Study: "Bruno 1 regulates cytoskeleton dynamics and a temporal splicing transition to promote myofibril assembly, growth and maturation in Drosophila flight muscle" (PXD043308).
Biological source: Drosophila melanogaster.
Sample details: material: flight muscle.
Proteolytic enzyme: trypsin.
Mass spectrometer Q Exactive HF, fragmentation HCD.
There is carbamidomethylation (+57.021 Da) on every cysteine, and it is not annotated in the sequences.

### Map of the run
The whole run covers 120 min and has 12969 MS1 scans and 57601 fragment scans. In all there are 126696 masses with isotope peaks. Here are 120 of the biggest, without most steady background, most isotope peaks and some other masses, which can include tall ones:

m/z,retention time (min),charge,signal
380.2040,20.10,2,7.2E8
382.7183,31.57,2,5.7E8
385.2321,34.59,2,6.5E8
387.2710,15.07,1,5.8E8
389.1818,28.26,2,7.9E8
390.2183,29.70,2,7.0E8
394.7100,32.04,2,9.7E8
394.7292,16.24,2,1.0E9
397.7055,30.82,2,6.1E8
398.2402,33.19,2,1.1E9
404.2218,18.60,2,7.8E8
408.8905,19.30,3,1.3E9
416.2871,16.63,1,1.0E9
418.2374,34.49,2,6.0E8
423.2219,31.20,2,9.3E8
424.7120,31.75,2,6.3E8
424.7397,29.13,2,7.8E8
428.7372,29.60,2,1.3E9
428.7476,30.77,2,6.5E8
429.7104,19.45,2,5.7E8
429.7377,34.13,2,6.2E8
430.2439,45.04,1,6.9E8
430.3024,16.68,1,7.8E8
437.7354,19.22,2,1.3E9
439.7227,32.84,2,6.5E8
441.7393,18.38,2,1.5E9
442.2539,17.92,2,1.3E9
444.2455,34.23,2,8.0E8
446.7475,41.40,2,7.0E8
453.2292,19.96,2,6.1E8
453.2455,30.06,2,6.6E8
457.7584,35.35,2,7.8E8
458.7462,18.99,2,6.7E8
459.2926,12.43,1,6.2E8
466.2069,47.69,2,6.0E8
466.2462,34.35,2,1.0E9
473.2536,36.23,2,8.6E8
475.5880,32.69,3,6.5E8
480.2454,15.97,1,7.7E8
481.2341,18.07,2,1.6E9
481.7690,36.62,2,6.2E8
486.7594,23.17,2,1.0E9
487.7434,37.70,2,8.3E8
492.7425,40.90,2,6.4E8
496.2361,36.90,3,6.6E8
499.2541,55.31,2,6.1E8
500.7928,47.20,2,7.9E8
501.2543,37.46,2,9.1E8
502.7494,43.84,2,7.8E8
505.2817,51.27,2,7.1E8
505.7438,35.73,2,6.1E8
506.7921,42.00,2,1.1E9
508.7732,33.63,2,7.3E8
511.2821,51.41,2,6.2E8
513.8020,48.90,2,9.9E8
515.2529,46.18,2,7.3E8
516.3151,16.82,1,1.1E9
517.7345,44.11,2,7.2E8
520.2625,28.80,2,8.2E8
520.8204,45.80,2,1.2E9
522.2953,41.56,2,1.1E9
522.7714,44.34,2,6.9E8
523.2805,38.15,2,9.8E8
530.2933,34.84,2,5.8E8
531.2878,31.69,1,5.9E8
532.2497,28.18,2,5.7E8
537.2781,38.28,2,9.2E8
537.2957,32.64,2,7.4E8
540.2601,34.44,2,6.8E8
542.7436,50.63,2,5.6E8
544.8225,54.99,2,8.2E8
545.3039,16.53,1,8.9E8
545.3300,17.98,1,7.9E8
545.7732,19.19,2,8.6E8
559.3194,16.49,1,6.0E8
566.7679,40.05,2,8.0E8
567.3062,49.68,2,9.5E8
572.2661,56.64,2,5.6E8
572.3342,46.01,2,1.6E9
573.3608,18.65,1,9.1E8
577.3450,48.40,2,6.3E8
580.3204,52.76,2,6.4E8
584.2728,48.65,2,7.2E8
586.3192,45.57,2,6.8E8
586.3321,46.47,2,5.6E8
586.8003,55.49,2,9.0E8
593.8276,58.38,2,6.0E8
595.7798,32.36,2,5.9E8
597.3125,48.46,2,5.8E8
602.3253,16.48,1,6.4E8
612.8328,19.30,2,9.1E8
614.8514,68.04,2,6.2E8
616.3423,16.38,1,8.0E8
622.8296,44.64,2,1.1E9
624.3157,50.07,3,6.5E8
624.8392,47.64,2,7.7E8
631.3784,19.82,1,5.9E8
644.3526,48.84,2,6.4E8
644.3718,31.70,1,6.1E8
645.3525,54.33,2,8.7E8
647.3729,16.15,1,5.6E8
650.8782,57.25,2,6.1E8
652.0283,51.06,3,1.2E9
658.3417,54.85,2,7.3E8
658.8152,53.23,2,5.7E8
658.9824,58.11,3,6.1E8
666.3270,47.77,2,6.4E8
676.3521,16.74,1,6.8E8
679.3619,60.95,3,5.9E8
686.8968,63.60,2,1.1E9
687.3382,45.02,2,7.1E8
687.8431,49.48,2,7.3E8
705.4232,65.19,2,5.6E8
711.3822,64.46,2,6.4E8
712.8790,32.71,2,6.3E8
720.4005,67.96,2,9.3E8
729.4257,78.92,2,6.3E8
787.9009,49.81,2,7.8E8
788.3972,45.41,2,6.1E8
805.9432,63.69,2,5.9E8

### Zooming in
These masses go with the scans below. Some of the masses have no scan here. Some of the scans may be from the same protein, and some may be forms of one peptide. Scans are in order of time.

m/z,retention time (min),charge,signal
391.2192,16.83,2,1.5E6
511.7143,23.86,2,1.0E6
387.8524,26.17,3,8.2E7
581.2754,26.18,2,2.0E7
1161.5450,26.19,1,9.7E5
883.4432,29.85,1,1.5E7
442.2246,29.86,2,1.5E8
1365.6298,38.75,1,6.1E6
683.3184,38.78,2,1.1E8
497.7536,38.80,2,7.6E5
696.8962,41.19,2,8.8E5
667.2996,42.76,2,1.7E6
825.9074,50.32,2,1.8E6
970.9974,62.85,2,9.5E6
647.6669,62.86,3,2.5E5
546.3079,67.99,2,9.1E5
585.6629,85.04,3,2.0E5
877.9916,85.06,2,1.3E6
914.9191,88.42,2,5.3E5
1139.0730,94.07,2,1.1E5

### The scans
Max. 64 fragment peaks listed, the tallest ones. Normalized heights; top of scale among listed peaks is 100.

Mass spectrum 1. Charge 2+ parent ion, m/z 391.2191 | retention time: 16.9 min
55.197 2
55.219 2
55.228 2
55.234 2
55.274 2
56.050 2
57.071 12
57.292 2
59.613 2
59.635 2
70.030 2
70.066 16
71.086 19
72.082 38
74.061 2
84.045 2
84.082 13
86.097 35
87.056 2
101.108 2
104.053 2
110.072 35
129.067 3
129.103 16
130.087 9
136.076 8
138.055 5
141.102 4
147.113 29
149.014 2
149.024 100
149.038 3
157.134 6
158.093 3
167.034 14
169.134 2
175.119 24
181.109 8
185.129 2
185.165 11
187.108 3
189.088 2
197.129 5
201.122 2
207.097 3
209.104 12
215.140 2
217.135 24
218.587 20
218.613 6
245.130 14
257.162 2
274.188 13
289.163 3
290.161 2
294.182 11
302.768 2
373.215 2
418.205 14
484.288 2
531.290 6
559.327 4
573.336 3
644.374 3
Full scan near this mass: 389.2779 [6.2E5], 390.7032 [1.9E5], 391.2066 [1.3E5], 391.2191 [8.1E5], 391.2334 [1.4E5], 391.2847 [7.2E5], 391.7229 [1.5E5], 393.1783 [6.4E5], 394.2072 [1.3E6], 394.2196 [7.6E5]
Interpreted peaks:
y1 +R: 175.119
y2 +V: 274.188
y5 +VAE: 573.336
y6 +A: 644.374
b2 +HA: 209.104
y1-NH3: 158.093
y2-NH3: 257.162
b3-H2O: 290.161
a2: 181.109
V immonium: 72.082
E-H2O immonium: 84.045
H immonium: 110.072
Assignment: HAVAEVR, probability 0.95

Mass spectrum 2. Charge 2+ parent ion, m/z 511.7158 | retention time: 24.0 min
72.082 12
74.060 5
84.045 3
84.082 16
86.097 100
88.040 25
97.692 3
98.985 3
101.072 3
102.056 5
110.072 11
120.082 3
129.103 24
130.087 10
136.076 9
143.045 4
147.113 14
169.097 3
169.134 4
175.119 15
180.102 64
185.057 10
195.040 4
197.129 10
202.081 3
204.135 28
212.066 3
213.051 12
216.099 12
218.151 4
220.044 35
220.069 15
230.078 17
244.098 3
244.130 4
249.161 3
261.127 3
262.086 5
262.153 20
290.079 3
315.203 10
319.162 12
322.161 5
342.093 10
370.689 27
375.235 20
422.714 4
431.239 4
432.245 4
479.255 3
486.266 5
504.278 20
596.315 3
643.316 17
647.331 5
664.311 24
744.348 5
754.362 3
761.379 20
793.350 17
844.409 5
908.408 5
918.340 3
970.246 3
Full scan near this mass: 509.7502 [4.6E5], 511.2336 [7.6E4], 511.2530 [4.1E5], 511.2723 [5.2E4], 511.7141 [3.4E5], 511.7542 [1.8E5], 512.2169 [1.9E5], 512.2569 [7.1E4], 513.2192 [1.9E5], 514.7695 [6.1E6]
Interpreted peaks:
y1 +R: 175.119
y2 +S: 262.153
y3 +L: 375.235
y4 +E: 504.278
y5 +C: 664.311
y6 +E: 793.350
b2 +DN: 230.078
y4-H2O: 486.266
y4-NH3^2: 244.130
b2-H2O: 212.066
b2-NH3: 213.051
b3-NH3: 342.093
a1: 88.040
a2: 202.081
E-H2O immonium: 84.045
L/I immonium: 86.097
E immonium: 102.056
Assignment: DNECELSR, probability 0.99

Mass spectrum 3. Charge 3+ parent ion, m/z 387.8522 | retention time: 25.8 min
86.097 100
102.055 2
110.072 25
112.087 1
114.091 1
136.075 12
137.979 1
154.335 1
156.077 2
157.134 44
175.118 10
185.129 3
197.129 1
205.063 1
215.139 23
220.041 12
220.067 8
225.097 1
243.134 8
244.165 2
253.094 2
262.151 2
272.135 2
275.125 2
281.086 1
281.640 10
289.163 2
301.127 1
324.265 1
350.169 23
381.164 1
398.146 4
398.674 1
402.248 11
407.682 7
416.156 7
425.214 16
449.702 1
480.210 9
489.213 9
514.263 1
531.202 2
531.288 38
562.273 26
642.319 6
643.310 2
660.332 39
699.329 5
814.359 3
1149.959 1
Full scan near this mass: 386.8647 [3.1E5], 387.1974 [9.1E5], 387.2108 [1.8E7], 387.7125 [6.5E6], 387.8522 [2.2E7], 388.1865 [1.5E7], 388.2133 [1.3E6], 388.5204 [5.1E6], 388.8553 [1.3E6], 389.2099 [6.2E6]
Interpreted peaks:
y1 +R: 175.118
y2 +S: 262.151
y3 +Y: 425.214
y4 +H: 562.273
y4^2: 281.640
y5 +H: 699.329
y5^2: 350.169
y6 +D: 814.359
y6^2: 407.682
y7^2 +Y: 489.213
b2 +AI: 185.129
y6-H2O^2: 398.674
y7-H2O^2: 480.210
a2: 157.134
internal DH-CO: 225.097
internal DH: 253.094
internal HH: 275.125
internal HY: 301.127
internal YDH: 416.156
L/I immonium: 86.097
H immonium: 110.072
R-NH3 immonium: 112.087
Y immonium: 136.075
Assignment: AIYDHHYSR, probability 0.99

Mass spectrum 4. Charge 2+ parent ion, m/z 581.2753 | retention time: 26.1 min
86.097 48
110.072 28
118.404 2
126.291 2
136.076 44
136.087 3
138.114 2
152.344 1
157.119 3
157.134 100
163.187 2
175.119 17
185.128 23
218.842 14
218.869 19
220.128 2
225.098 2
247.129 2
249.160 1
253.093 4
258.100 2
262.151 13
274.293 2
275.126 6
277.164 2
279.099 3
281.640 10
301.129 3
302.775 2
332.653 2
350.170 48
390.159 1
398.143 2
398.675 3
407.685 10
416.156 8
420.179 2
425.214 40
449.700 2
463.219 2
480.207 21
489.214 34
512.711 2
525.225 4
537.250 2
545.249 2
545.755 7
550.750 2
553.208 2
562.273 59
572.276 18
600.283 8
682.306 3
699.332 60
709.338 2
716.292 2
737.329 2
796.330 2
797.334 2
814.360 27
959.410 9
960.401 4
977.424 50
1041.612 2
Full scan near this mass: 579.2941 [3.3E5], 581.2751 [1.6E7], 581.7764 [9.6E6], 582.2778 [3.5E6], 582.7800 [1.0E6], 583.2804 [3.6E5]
The same neutral mass as scan 3, in a different charge state and at about the same time. Recurring here: that scan's y3, y4, y4^2, y5, y5^2, y6, y6^2 and y7^2.
Interpreted peaks:
y1 +R: 175.119
y2 +S: 262.151
y3 +Y: 425.214
y4 +H: 562.273
y4^2: 281.640
y5 +H: 699.332
y5^2: 350.170
y6 +D: 814.360
y6^2: 407.685
y7 +Y: 977.424
y7^2: 489.214
y8^2 +I: 545.755
b2 +AI: 185.128
b4 +YD: 463.219
b5 +H: 600.283
b6 +H: 737.329
y4-NH3: 545.249
y5-NH3: 682.306
y6-NH3: 797.334
y6-H2O^2: 398.675
y7-H2O: 959.410
y7-NH3: 960.401
y7-H2O^2: 480.207
a2: 157.134
a6: 709.338
internal DH-CO: 225.098
internal HH-CO: 247.129
internal DH: 253.093
internal HH: 275.126
internal YD: 279.099
internal HY: 301.129
internal YDH: 416.156
L/I immonium: 86.097
H immonium: 110.072
Y immonium: 136.076
Assignment: AIYDHHYSR, probability 0.99

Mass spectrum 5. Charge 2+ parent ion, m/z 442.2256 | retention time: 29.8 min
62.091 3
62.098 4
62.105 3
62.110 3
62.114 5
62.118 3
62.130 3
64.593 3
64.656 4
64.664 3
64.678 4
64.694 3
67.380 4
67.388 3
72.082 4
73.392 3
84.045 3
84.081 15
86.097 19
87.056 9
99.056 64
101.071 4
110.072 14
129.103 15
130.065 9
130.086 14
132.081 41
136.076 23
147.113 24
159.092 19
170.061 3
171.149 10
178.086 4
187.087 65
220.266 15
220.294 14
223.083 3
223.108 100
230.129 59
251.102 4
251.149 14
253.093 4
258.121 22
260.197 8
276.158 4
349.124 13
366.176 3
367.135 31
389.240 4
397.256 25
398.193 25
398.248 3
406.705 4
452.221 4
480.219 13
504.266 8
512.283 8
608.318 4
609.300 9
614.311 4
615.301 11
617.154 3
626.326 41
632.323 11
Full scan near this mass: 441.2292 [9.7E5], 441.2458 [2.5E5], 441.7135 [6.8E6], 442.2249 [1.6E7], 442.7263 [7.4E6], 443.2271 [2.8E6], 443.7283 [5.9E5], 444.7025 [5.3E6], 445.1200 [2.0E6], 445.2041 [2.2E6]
Interpreted peaks:
y1 +K: 147.113
y2 +L: 260.197
y3 +H: 397.256
y4 +D: 512.283
y5 +N: 626.326
y6^2 +W: 406.705
b2 +AW: 258.121
y1-H2O: 129.103
y1-NH3: 130.086
y5-H2O: 608.318
y5-NH3: 609.300
y6-NH3^2: 398.193
a2: 230.129
internal DHL: 366.176
internal NDH: 367.135
internal NDHL: 480.219
K-NH3 immonium: 84.081
L/I immonium: 86.097
N immonium: 87.056
H immonium: 110.072
W immonium: 159.092
Assignment: AWNDHLK, probability 0.99

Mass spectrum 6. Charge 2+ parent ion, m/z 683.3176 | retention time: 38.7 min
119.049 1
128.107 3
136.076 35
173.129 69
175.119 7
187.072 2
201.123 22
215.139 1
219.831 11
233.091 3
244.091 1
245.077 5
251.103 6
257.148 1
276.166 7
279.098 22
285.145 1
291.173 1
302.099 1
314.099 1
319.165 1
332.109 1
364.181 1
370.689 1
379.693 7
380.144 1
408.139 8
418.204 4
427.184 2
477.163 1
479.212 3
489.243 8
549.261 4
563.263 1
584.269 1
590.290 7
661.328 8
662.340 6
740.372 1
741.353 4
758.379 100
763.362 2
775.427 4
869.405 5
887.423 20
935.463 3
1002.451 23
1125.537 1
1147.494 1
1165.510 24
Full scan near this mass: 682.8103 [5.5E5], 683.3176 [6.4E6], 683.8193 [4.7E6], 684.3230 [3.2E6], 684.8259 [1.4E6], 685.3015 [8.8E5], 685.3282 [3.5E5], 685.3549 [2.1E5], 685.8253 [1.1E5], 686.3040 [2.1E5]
Interpreted peaks:
y1 +R: 175.119
y3 +NE: 418.204
y4 +A: 489.243
y5 +T: 590.290
y6 +A: 661.328
y7 +P: 758.379
y7^2: 379.693
y8 +E: 887.423
y9 +D: 1002.451
y10 +Y: 1165.510
b2 +SI: 201.123
b4 +YD: 479.212
y7-H2O: 740.372
y7-NH3: 741.353
y7-H2O^2: 370.689
y8-H2O: 869.405
y10-H2O: 1147.494
a2: 173.129
internal NE: 244.091
internal DE: 245.077
internal YD-CO: 251.103
internal YD: 279.098
internal YDE: 408.139
internal PATANE: 584.269
Y immonium: 136.076
Assignment: SIYDEPATANER, probability 0.99

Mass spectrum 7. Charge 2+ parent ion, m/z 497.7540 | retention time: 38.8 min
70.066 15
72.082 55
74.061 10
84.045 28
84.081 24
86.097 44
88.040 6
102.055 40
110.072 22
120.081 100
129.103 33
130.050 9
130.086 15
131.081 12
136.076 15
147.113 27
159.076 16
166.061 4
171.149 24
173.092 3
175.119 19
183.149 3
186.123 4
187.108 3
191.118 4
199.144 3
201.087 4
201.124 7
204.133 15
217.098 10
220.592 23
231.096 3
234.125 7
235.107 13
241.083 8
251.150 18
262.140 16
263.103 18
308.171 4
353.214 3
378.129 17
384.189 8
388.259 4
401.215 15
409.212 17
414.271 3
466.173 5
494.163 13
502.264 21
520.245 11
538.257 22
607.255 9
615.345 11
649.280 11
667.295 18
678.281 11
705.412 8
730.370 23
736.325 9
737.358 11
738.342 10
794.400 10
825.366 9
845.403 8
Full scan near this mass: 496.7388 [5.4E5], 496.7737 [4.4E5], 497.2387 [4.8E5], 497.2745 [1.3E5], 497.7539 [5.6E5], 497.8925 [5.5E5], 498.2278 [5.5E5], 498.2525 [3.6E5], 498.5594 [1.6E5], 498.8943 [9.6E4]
Interpreted peaks:
y1 +K: 147.113
y4 +GPL: 414.271
y6 +YC: 737.358
b2 +TG: 159.076
y1-H2O: 129.103
y1-NH3: 130.086
a1: 74.061
a2: 131.081
P immonium: 70.066
V immonium: 72.082
K-NH3 immonium: 84.081
L/I immonium: 86.097
Y immonium: 136.076
Assignment: TGVYCGPLK, probability 0.95

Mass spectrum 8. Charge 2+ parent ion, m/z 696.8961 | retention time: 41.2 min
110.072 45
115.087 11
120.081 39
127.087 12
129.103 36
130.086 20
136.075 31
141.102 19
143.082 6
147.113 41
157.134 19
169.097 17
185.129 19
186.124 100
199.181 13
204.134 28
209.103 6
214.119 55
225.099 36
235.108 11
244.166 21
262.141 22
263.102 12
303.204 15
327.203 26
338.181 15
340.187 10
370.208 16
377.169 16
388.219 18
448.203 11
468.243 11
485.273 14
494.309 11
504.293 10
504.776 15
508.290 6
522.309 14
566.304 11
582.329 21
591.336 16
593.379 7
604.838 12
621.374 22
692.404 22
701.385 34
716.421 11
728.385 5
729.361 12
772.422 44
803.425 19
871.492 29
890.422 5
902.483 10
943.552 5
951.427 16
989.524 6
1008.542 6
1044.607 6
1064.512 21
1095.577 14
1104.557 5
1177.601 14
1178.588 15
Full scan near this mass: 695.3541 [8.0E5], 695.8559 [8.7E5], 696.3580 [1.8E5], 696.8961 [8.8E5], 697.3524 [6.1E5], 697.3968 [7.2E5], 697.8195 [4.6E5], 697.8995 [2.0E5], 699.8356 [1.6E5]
Interpreted peaks:
y1 +K: 147.113
y2 +G: 204.134
y3 +V: 303.204
y7: 701.385
y8 +A: 772.422
y9 +V: 871.492
y10 +H: 1008.542
y10^2: 504.776
y11 +S: 1095.577
y12^2 +L: 604.838
b2 +AI: 185.129
b5 +LSH: 522.309
b6 +V: 621.374
b7 +A: 692.404
y1-H2O: 129.103
y1-NH3: 130.086
y2-H2O: 186.124
b5-H2O: 504.293
a2: 157.134
a5: 494.309
a6: 593.379
internal LSH: 338.181
H immonium: 110.072
Assignment: AILSHVAPATEVGK, probability 0.99

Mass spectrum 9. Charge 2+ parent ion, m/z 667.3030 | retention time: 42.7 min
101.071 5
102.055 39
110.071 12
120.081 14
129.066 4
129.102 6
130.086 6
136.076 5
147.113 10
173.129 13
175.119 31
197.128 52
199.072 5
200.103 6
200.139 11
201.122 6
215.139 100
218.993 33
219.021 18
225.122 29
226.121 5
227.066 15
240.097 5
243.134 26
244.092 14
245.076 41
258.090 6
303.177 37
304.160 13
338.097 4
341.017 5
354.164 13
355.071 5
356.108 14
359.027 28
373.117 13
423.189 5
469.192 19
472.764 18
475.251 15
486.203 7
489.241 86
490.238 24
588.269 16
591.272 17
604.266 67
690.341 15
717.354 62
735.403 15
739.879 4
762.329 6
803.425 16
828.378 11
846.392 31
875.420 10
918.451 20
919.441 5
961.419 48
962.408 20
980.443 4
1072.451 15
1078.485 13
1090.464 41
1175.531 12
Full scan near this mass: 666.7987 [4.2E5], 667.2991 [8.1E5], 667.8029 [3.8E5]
Interpreted peaks:
y1 +R: 175.119
y2 +E: 304.160
y5 +TGE: 591.272
y6 +V: 690.341
y7 +L: 803.425
y8 +D: 918.451
y9 +C: 1078.485
y10 +P: 1175.531
y10^2: 588.269
E immonium: 102.055
Assignment: GTPCDLVTGEER, probability 0.90

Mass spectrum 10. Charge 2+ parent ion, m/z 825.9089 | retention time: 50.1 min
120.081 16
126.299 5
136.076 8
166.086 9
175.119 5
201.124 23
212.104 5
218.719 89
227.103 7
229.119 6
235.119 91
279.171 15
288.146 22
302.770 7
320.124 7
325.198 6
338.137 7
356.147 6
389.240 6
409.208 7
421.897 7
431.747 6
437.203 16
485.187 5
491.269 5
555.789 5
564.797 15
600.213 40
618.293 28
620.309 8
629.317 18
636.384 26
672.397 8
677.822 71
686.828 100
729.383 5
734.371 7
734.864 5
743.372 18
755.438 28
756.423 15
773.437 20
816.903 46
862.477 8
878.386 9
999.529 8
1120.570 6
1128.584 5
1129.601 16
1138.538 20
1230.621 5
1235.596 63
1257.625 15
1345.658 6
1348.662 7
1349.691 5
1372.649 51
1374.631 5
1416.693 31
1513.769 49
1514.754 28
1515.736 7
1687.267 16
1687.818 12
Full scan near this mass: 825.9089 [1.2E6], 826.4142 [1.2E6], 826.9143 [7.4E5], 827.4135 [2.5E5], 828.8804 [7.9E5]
Interpreted peaks:
y1 +F: 166.086
y2 +L: 279.171
y7: 878.386
y11: 1345.658
y12 +A: 1416.693
y13 +P: 1513.769
b2 +HP: 235.119
b6: 672.397
b7 +T: 773.437
b9 +PE: 999.529
b10 +E: 1128.584
b10^2: 564.797
b11 +E: 1257.625
b11^2: 629.317
b12 +D: 1372.649
b12^2: 686.828
b13^2 +L: 743.372
b3-H2O: 288.146
b7-H2O: 755.438
b7-NH3: 756.423
b9-H2O^2: 491.269
b10-H2O^2: 555.789
b11-H2O^2: 620.309
b12-H2O^2: 677.822
b13-H2O^2: 734.371
b13-NH3^2: 734.864
precursor-H2O^2: 816.903
internal DL-CO: 201.124
internal PE: 227.103
internal DL: 229.119
internal PAR: 325.198
internal PEE-H2O: 338.137
internal PEE: 356.147
internal PEEE: 485.187
internal PEEED: 600.213
internal PARPLT: 636.384
F immonium: 120.081
Assignment: HPARPLTPEEEDLF, probability 0.99

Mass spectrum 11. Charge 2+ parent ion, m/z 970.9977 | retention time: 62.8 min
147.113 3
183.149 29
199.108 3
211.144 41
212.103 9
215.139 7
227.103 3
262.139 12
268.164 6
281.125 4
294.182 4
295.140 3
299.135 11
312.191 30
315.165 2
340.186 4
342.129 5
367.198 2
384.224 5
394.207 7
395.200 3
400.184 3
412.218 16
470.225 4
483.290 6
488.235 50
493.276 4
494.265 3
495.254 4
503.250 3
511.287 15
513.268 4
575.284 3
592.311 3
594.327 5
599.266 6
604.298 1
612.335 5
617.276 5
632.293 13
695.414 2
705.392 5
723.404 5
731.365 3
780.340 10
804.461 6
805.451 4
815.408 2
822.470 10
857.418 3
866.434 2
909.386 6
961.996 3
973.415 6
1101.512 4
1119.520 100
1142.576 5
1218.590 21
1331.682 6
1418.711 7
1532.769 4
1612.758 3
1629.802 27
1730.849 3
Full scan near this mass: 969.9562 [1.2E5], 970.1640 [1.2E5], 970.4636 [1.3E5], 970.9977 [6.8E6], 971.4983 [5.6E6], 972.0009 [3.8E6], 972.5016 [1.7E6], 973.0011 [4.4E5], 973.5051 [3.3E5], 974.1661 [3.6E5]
Interpreted peaks:
y1 +K: 147.113
y2 +D: 262.139
y4 +PE: 488.235
y5 +E: 617.276
y6 +Y: 780.340
y7 +E: 909.386
y9 +PL: 1119.520
y10 +V: 1218.590
y11 +L: 1331.682
y12 +S: 1418.711
y13 +N: 1532.769
y14 +P: 1629.802
y14^2: 815.408
y15 +T: 1730.849
b2 +PL: 211.144
b3 +T: 312.191
b7: 723.404
b8 +V: 822.470
y4-H2O: 470.225
y5-H2O: 599.266
y9-H2O: 1101.512
y14-NH3: 1612.758
y15-NH3^2: 857.418
b3-H2O: 294.182
b6-H2O: 592.311
b7-H2O: 705.392
b8-H2O: 804.461
b8-NH3: 805.451
a2: 183.149
precursor-H2O^2: 961.996
internal TP: 199.108
internal PN: 212.103
internal LT: 215.139
internal EP: 227.103
internal PNS-H2O: 281.125
internal PNS: 299.135
internal NSL: 315.165
internal PLE: 340.186
internal PED: 342.129
internal TPNS: 400.184
internal PNSL: 412.218
internal PLEY: 503.250
internal PNSLV: 511.287
internal PLEYE: 632.293
Assignment: PLTPNSLVPLEYEPEDK, probability 0.99

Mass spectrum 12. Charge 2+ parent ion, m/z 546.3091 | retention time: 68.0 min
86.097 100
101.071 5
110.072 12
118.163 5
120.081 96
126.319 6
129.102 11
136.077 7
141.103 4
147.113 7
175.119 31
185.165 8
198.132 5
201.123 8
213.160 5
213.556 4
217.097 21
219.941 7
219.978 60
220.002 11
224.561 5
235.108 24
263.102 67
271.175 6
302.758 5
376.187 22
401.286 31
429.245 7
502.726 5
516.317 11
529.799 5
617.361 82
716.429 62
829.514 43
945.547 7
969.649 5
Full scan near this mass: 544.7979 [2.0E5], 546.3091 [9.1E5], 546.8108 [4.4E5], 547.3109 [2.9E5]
Interpreted peaks:
y1 +R: 175.119
y3 +LI: 401.286
y4 +D: 516.317
y5 +T: 617.361
y6 +V: 716.429
y7 +L: 829.514
b2 +FD: 263.102
b3 +L: 376.187
y2-NH3: 271.175
a2: 235.108
internal LV-CO: 185.165
internal VT: 201.123
internal LV: 213.160
L/I immonium: 86.097
F immonium: 120.081
Assignment: FDLVTDLIR, probability 0.99

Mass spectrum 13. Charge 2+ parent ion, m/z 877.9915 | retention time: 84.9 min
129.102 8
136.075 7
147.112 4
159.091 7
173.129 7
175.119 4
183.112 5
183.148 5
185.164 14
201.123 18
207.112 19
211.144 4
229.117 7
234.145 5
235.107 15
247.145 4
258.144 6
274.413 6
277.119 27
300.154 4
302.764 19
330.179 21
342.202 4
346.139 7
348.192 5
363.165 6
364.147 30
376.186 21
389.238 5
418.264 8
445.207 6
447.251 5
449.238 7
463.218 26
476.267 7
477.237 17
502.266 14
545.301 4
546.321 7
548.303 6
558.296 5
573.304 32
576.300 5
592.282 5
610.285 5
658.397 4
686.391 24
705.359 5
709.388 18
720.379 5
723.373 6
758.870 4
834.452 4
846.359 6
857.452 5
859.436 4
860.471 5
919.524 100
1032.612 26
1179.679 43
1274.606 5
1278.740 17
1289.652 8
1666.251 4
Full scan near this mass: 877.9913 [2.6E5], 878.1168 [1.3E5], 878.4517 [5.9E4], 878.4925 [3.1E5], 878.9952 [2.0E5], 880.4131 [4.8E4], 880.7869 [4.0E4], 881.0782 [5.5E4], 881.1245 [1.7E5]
Interpreted peaks:
y1 +K: 147.112
y2 +S: 234.145
y4 +AI: 418.264
y5 +Q: 546.321
y6 +Y: 709.388
y8 +PI: 919.524
y9 +L: 1032.612
y10 +F: 1179.679
y11 +V: 1278.740
b2 +IS: 201.123
b3 +F: 348.192
b4 +E: 477.237
b5 +V: 576.300
b6 +F: 723.373
y1-H2O: 129.102
b2-H2O: 183.112
b3-H2O: 330.179
b5-H2O: 558.296
b6-H2O: 705.359
a2: 173.129
a4: 449.238
internal LP-CO: 183.148
internal SF-CO: 207.112
internal LP: 211.144
internal EV: 229.117
internal SF: 235.107
internal VF: 247.145
internal FE: 277.119
internal SFE-H2O: 346.139
internal YQA: 363.165
internal SFE: 364.147
internal FEV: 376.186
internal SFEV: 463.218
internal PIYQ: 502.266
internal PIYQA: 573.304
internal PIYQAI: 686.391
Y immonium: 136.075
Assignment: ISFEVFLPIYQAISK, probability 0.99

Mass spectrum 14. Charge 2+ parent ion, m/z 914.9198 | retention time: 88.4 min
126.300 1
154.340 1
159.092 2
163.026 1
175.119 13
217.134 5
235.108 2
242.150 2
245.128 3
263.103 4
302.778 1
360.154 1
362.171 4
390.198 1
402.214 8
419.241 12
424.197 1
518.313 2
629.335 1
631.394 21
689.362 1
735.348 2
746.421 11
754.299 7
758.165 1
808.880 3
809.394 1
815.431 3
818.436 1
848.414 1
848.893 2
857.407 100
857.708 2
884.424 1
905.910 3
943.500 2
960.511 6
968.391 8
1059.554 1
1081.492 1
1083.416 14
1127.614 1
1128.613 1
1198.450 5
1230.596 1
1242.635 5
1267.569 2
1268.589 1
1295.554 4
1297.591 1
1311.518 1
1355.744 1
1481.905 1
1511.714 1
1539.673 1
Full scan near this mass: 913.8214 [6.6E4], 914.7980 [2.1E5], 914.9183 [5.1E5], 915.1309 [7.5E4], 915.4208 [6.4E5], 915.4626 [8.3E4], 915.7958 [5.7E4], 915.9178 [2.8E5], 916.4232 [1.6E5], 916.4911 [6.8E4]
Interpreted peaks: nothing assigned
Assignment: unidentified

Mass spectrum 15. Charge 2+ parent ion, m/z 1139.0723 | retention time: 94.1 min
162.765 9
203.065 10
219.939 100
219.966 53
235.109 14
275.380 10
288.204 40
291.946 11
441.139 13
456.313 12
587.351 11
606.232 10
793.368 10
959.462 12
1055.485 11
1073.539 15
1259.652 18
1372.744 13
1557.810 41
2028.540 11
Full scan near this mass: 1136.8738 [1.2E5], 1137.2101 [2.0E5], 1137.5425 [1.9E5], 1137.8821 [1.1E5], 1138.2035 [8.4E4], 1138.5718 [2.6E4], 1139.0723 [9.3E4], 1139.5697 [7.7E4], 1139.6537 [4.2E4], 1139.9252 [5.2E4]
Interpreted peaks:
y2 +LR: 288.204
y5 +LAD: 587.351
y9: 1073.539
y11 +SV: 1259.652
y12 +L: 1372.744
y14 +GQ: 1557.810
b5: 606.232
a2: 235.109
Assignment: DFIDDIGQLSVLEEDLADLR picked at isotope +1, probability 0.90

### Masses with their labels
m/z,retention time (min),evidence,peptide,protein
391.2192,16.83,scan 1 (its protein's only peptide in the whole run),HAVAEVR,Apoltp (rests on one peptide)
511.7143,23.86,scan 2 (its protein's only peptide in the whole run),DNECELSR,Tsp96F (rests on one peptide)
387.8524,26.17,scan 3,AIYDHHYSR,Mf5 protein (Q9VFC7)
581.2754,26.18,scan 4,AIYDHHYSR,Mf5 protein (Q9VFC7)
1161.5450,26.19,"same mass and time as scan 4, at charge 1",AIYDHHYSR,Mf5 protein (Q9VFC7)
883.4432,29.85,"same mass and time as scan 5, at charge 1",AWNDHLK,Mf5 protein (Q9VFC7)
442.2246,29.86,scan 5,AWNDHLK,Mf5 protein (Q9VFC7)
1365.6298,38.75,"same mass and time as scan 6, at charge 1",SIYDEPATANER,Mf5 protein (Q9VFC7)
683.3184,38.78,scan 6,SIYDEPATANER,Mf5 protein (Q9VFC7)
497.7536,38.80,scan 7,TGVYCGPLK,Suv3
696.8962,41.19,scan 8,AILSHVAPATEVGK,GH23453p (Q961H2)
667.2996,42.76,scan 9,GTPCDLVTGEER,Suv3
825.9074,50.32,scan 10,HPARPLTPEEEDLF,Mf5 protein (Q9VFC7)
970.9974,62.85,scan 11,PLTPNSLVPLEYEPEDK,Mf5 protein (Q9VFC7)
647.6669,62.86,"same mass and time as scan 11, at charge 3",PLTPNSLVPLEYEPEDK,Mf5 protein (Q9VFC7)
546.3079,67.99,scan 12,FDLVTDLIR,GH23453p (Q961H2)
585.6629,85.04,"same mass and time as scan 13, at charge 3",ISFEVFLPIYQAISK,Mlc-c
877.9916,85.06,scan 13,ISFEVFLPIYQAISK,Mlc-c
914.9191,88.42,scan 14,unknown,-
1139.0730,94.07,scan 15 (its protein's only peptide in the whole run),DFIDDIGQLSVLEEDLADLR picked at isotope +1,Apoltp (rests on one peptide)

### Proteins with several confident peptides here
- Scans 1 and 15: 2 peptides of Apolipoprotein lipid transfer particle (Apoltp, Q7KTG2). These scans cover residues 1870-1876 and 3346-3365 of its 4333 residues.
- Scans 3, 4, 5, 6, 10 and 11: 5 peptides of Mf5 protein (Mf, Q9VFC7). These scans cover residues 58-69, 91-99, 110-116, 137-153 and 352-365 of its 365 residues.
- Scans 7 and 9: 2 peptides of ATP-dependent RNA helicase SUV3 homolog, mitochondrial (Suv3, Q9VN03). These scans cover residues 213-221 and 235-246 of its 763 residues.
- Scans 8 and 12: 2 peptides of GH23453p (CG8054, Q961H2). These scans cover residues 289-297 and 423-436 of its 507 residues.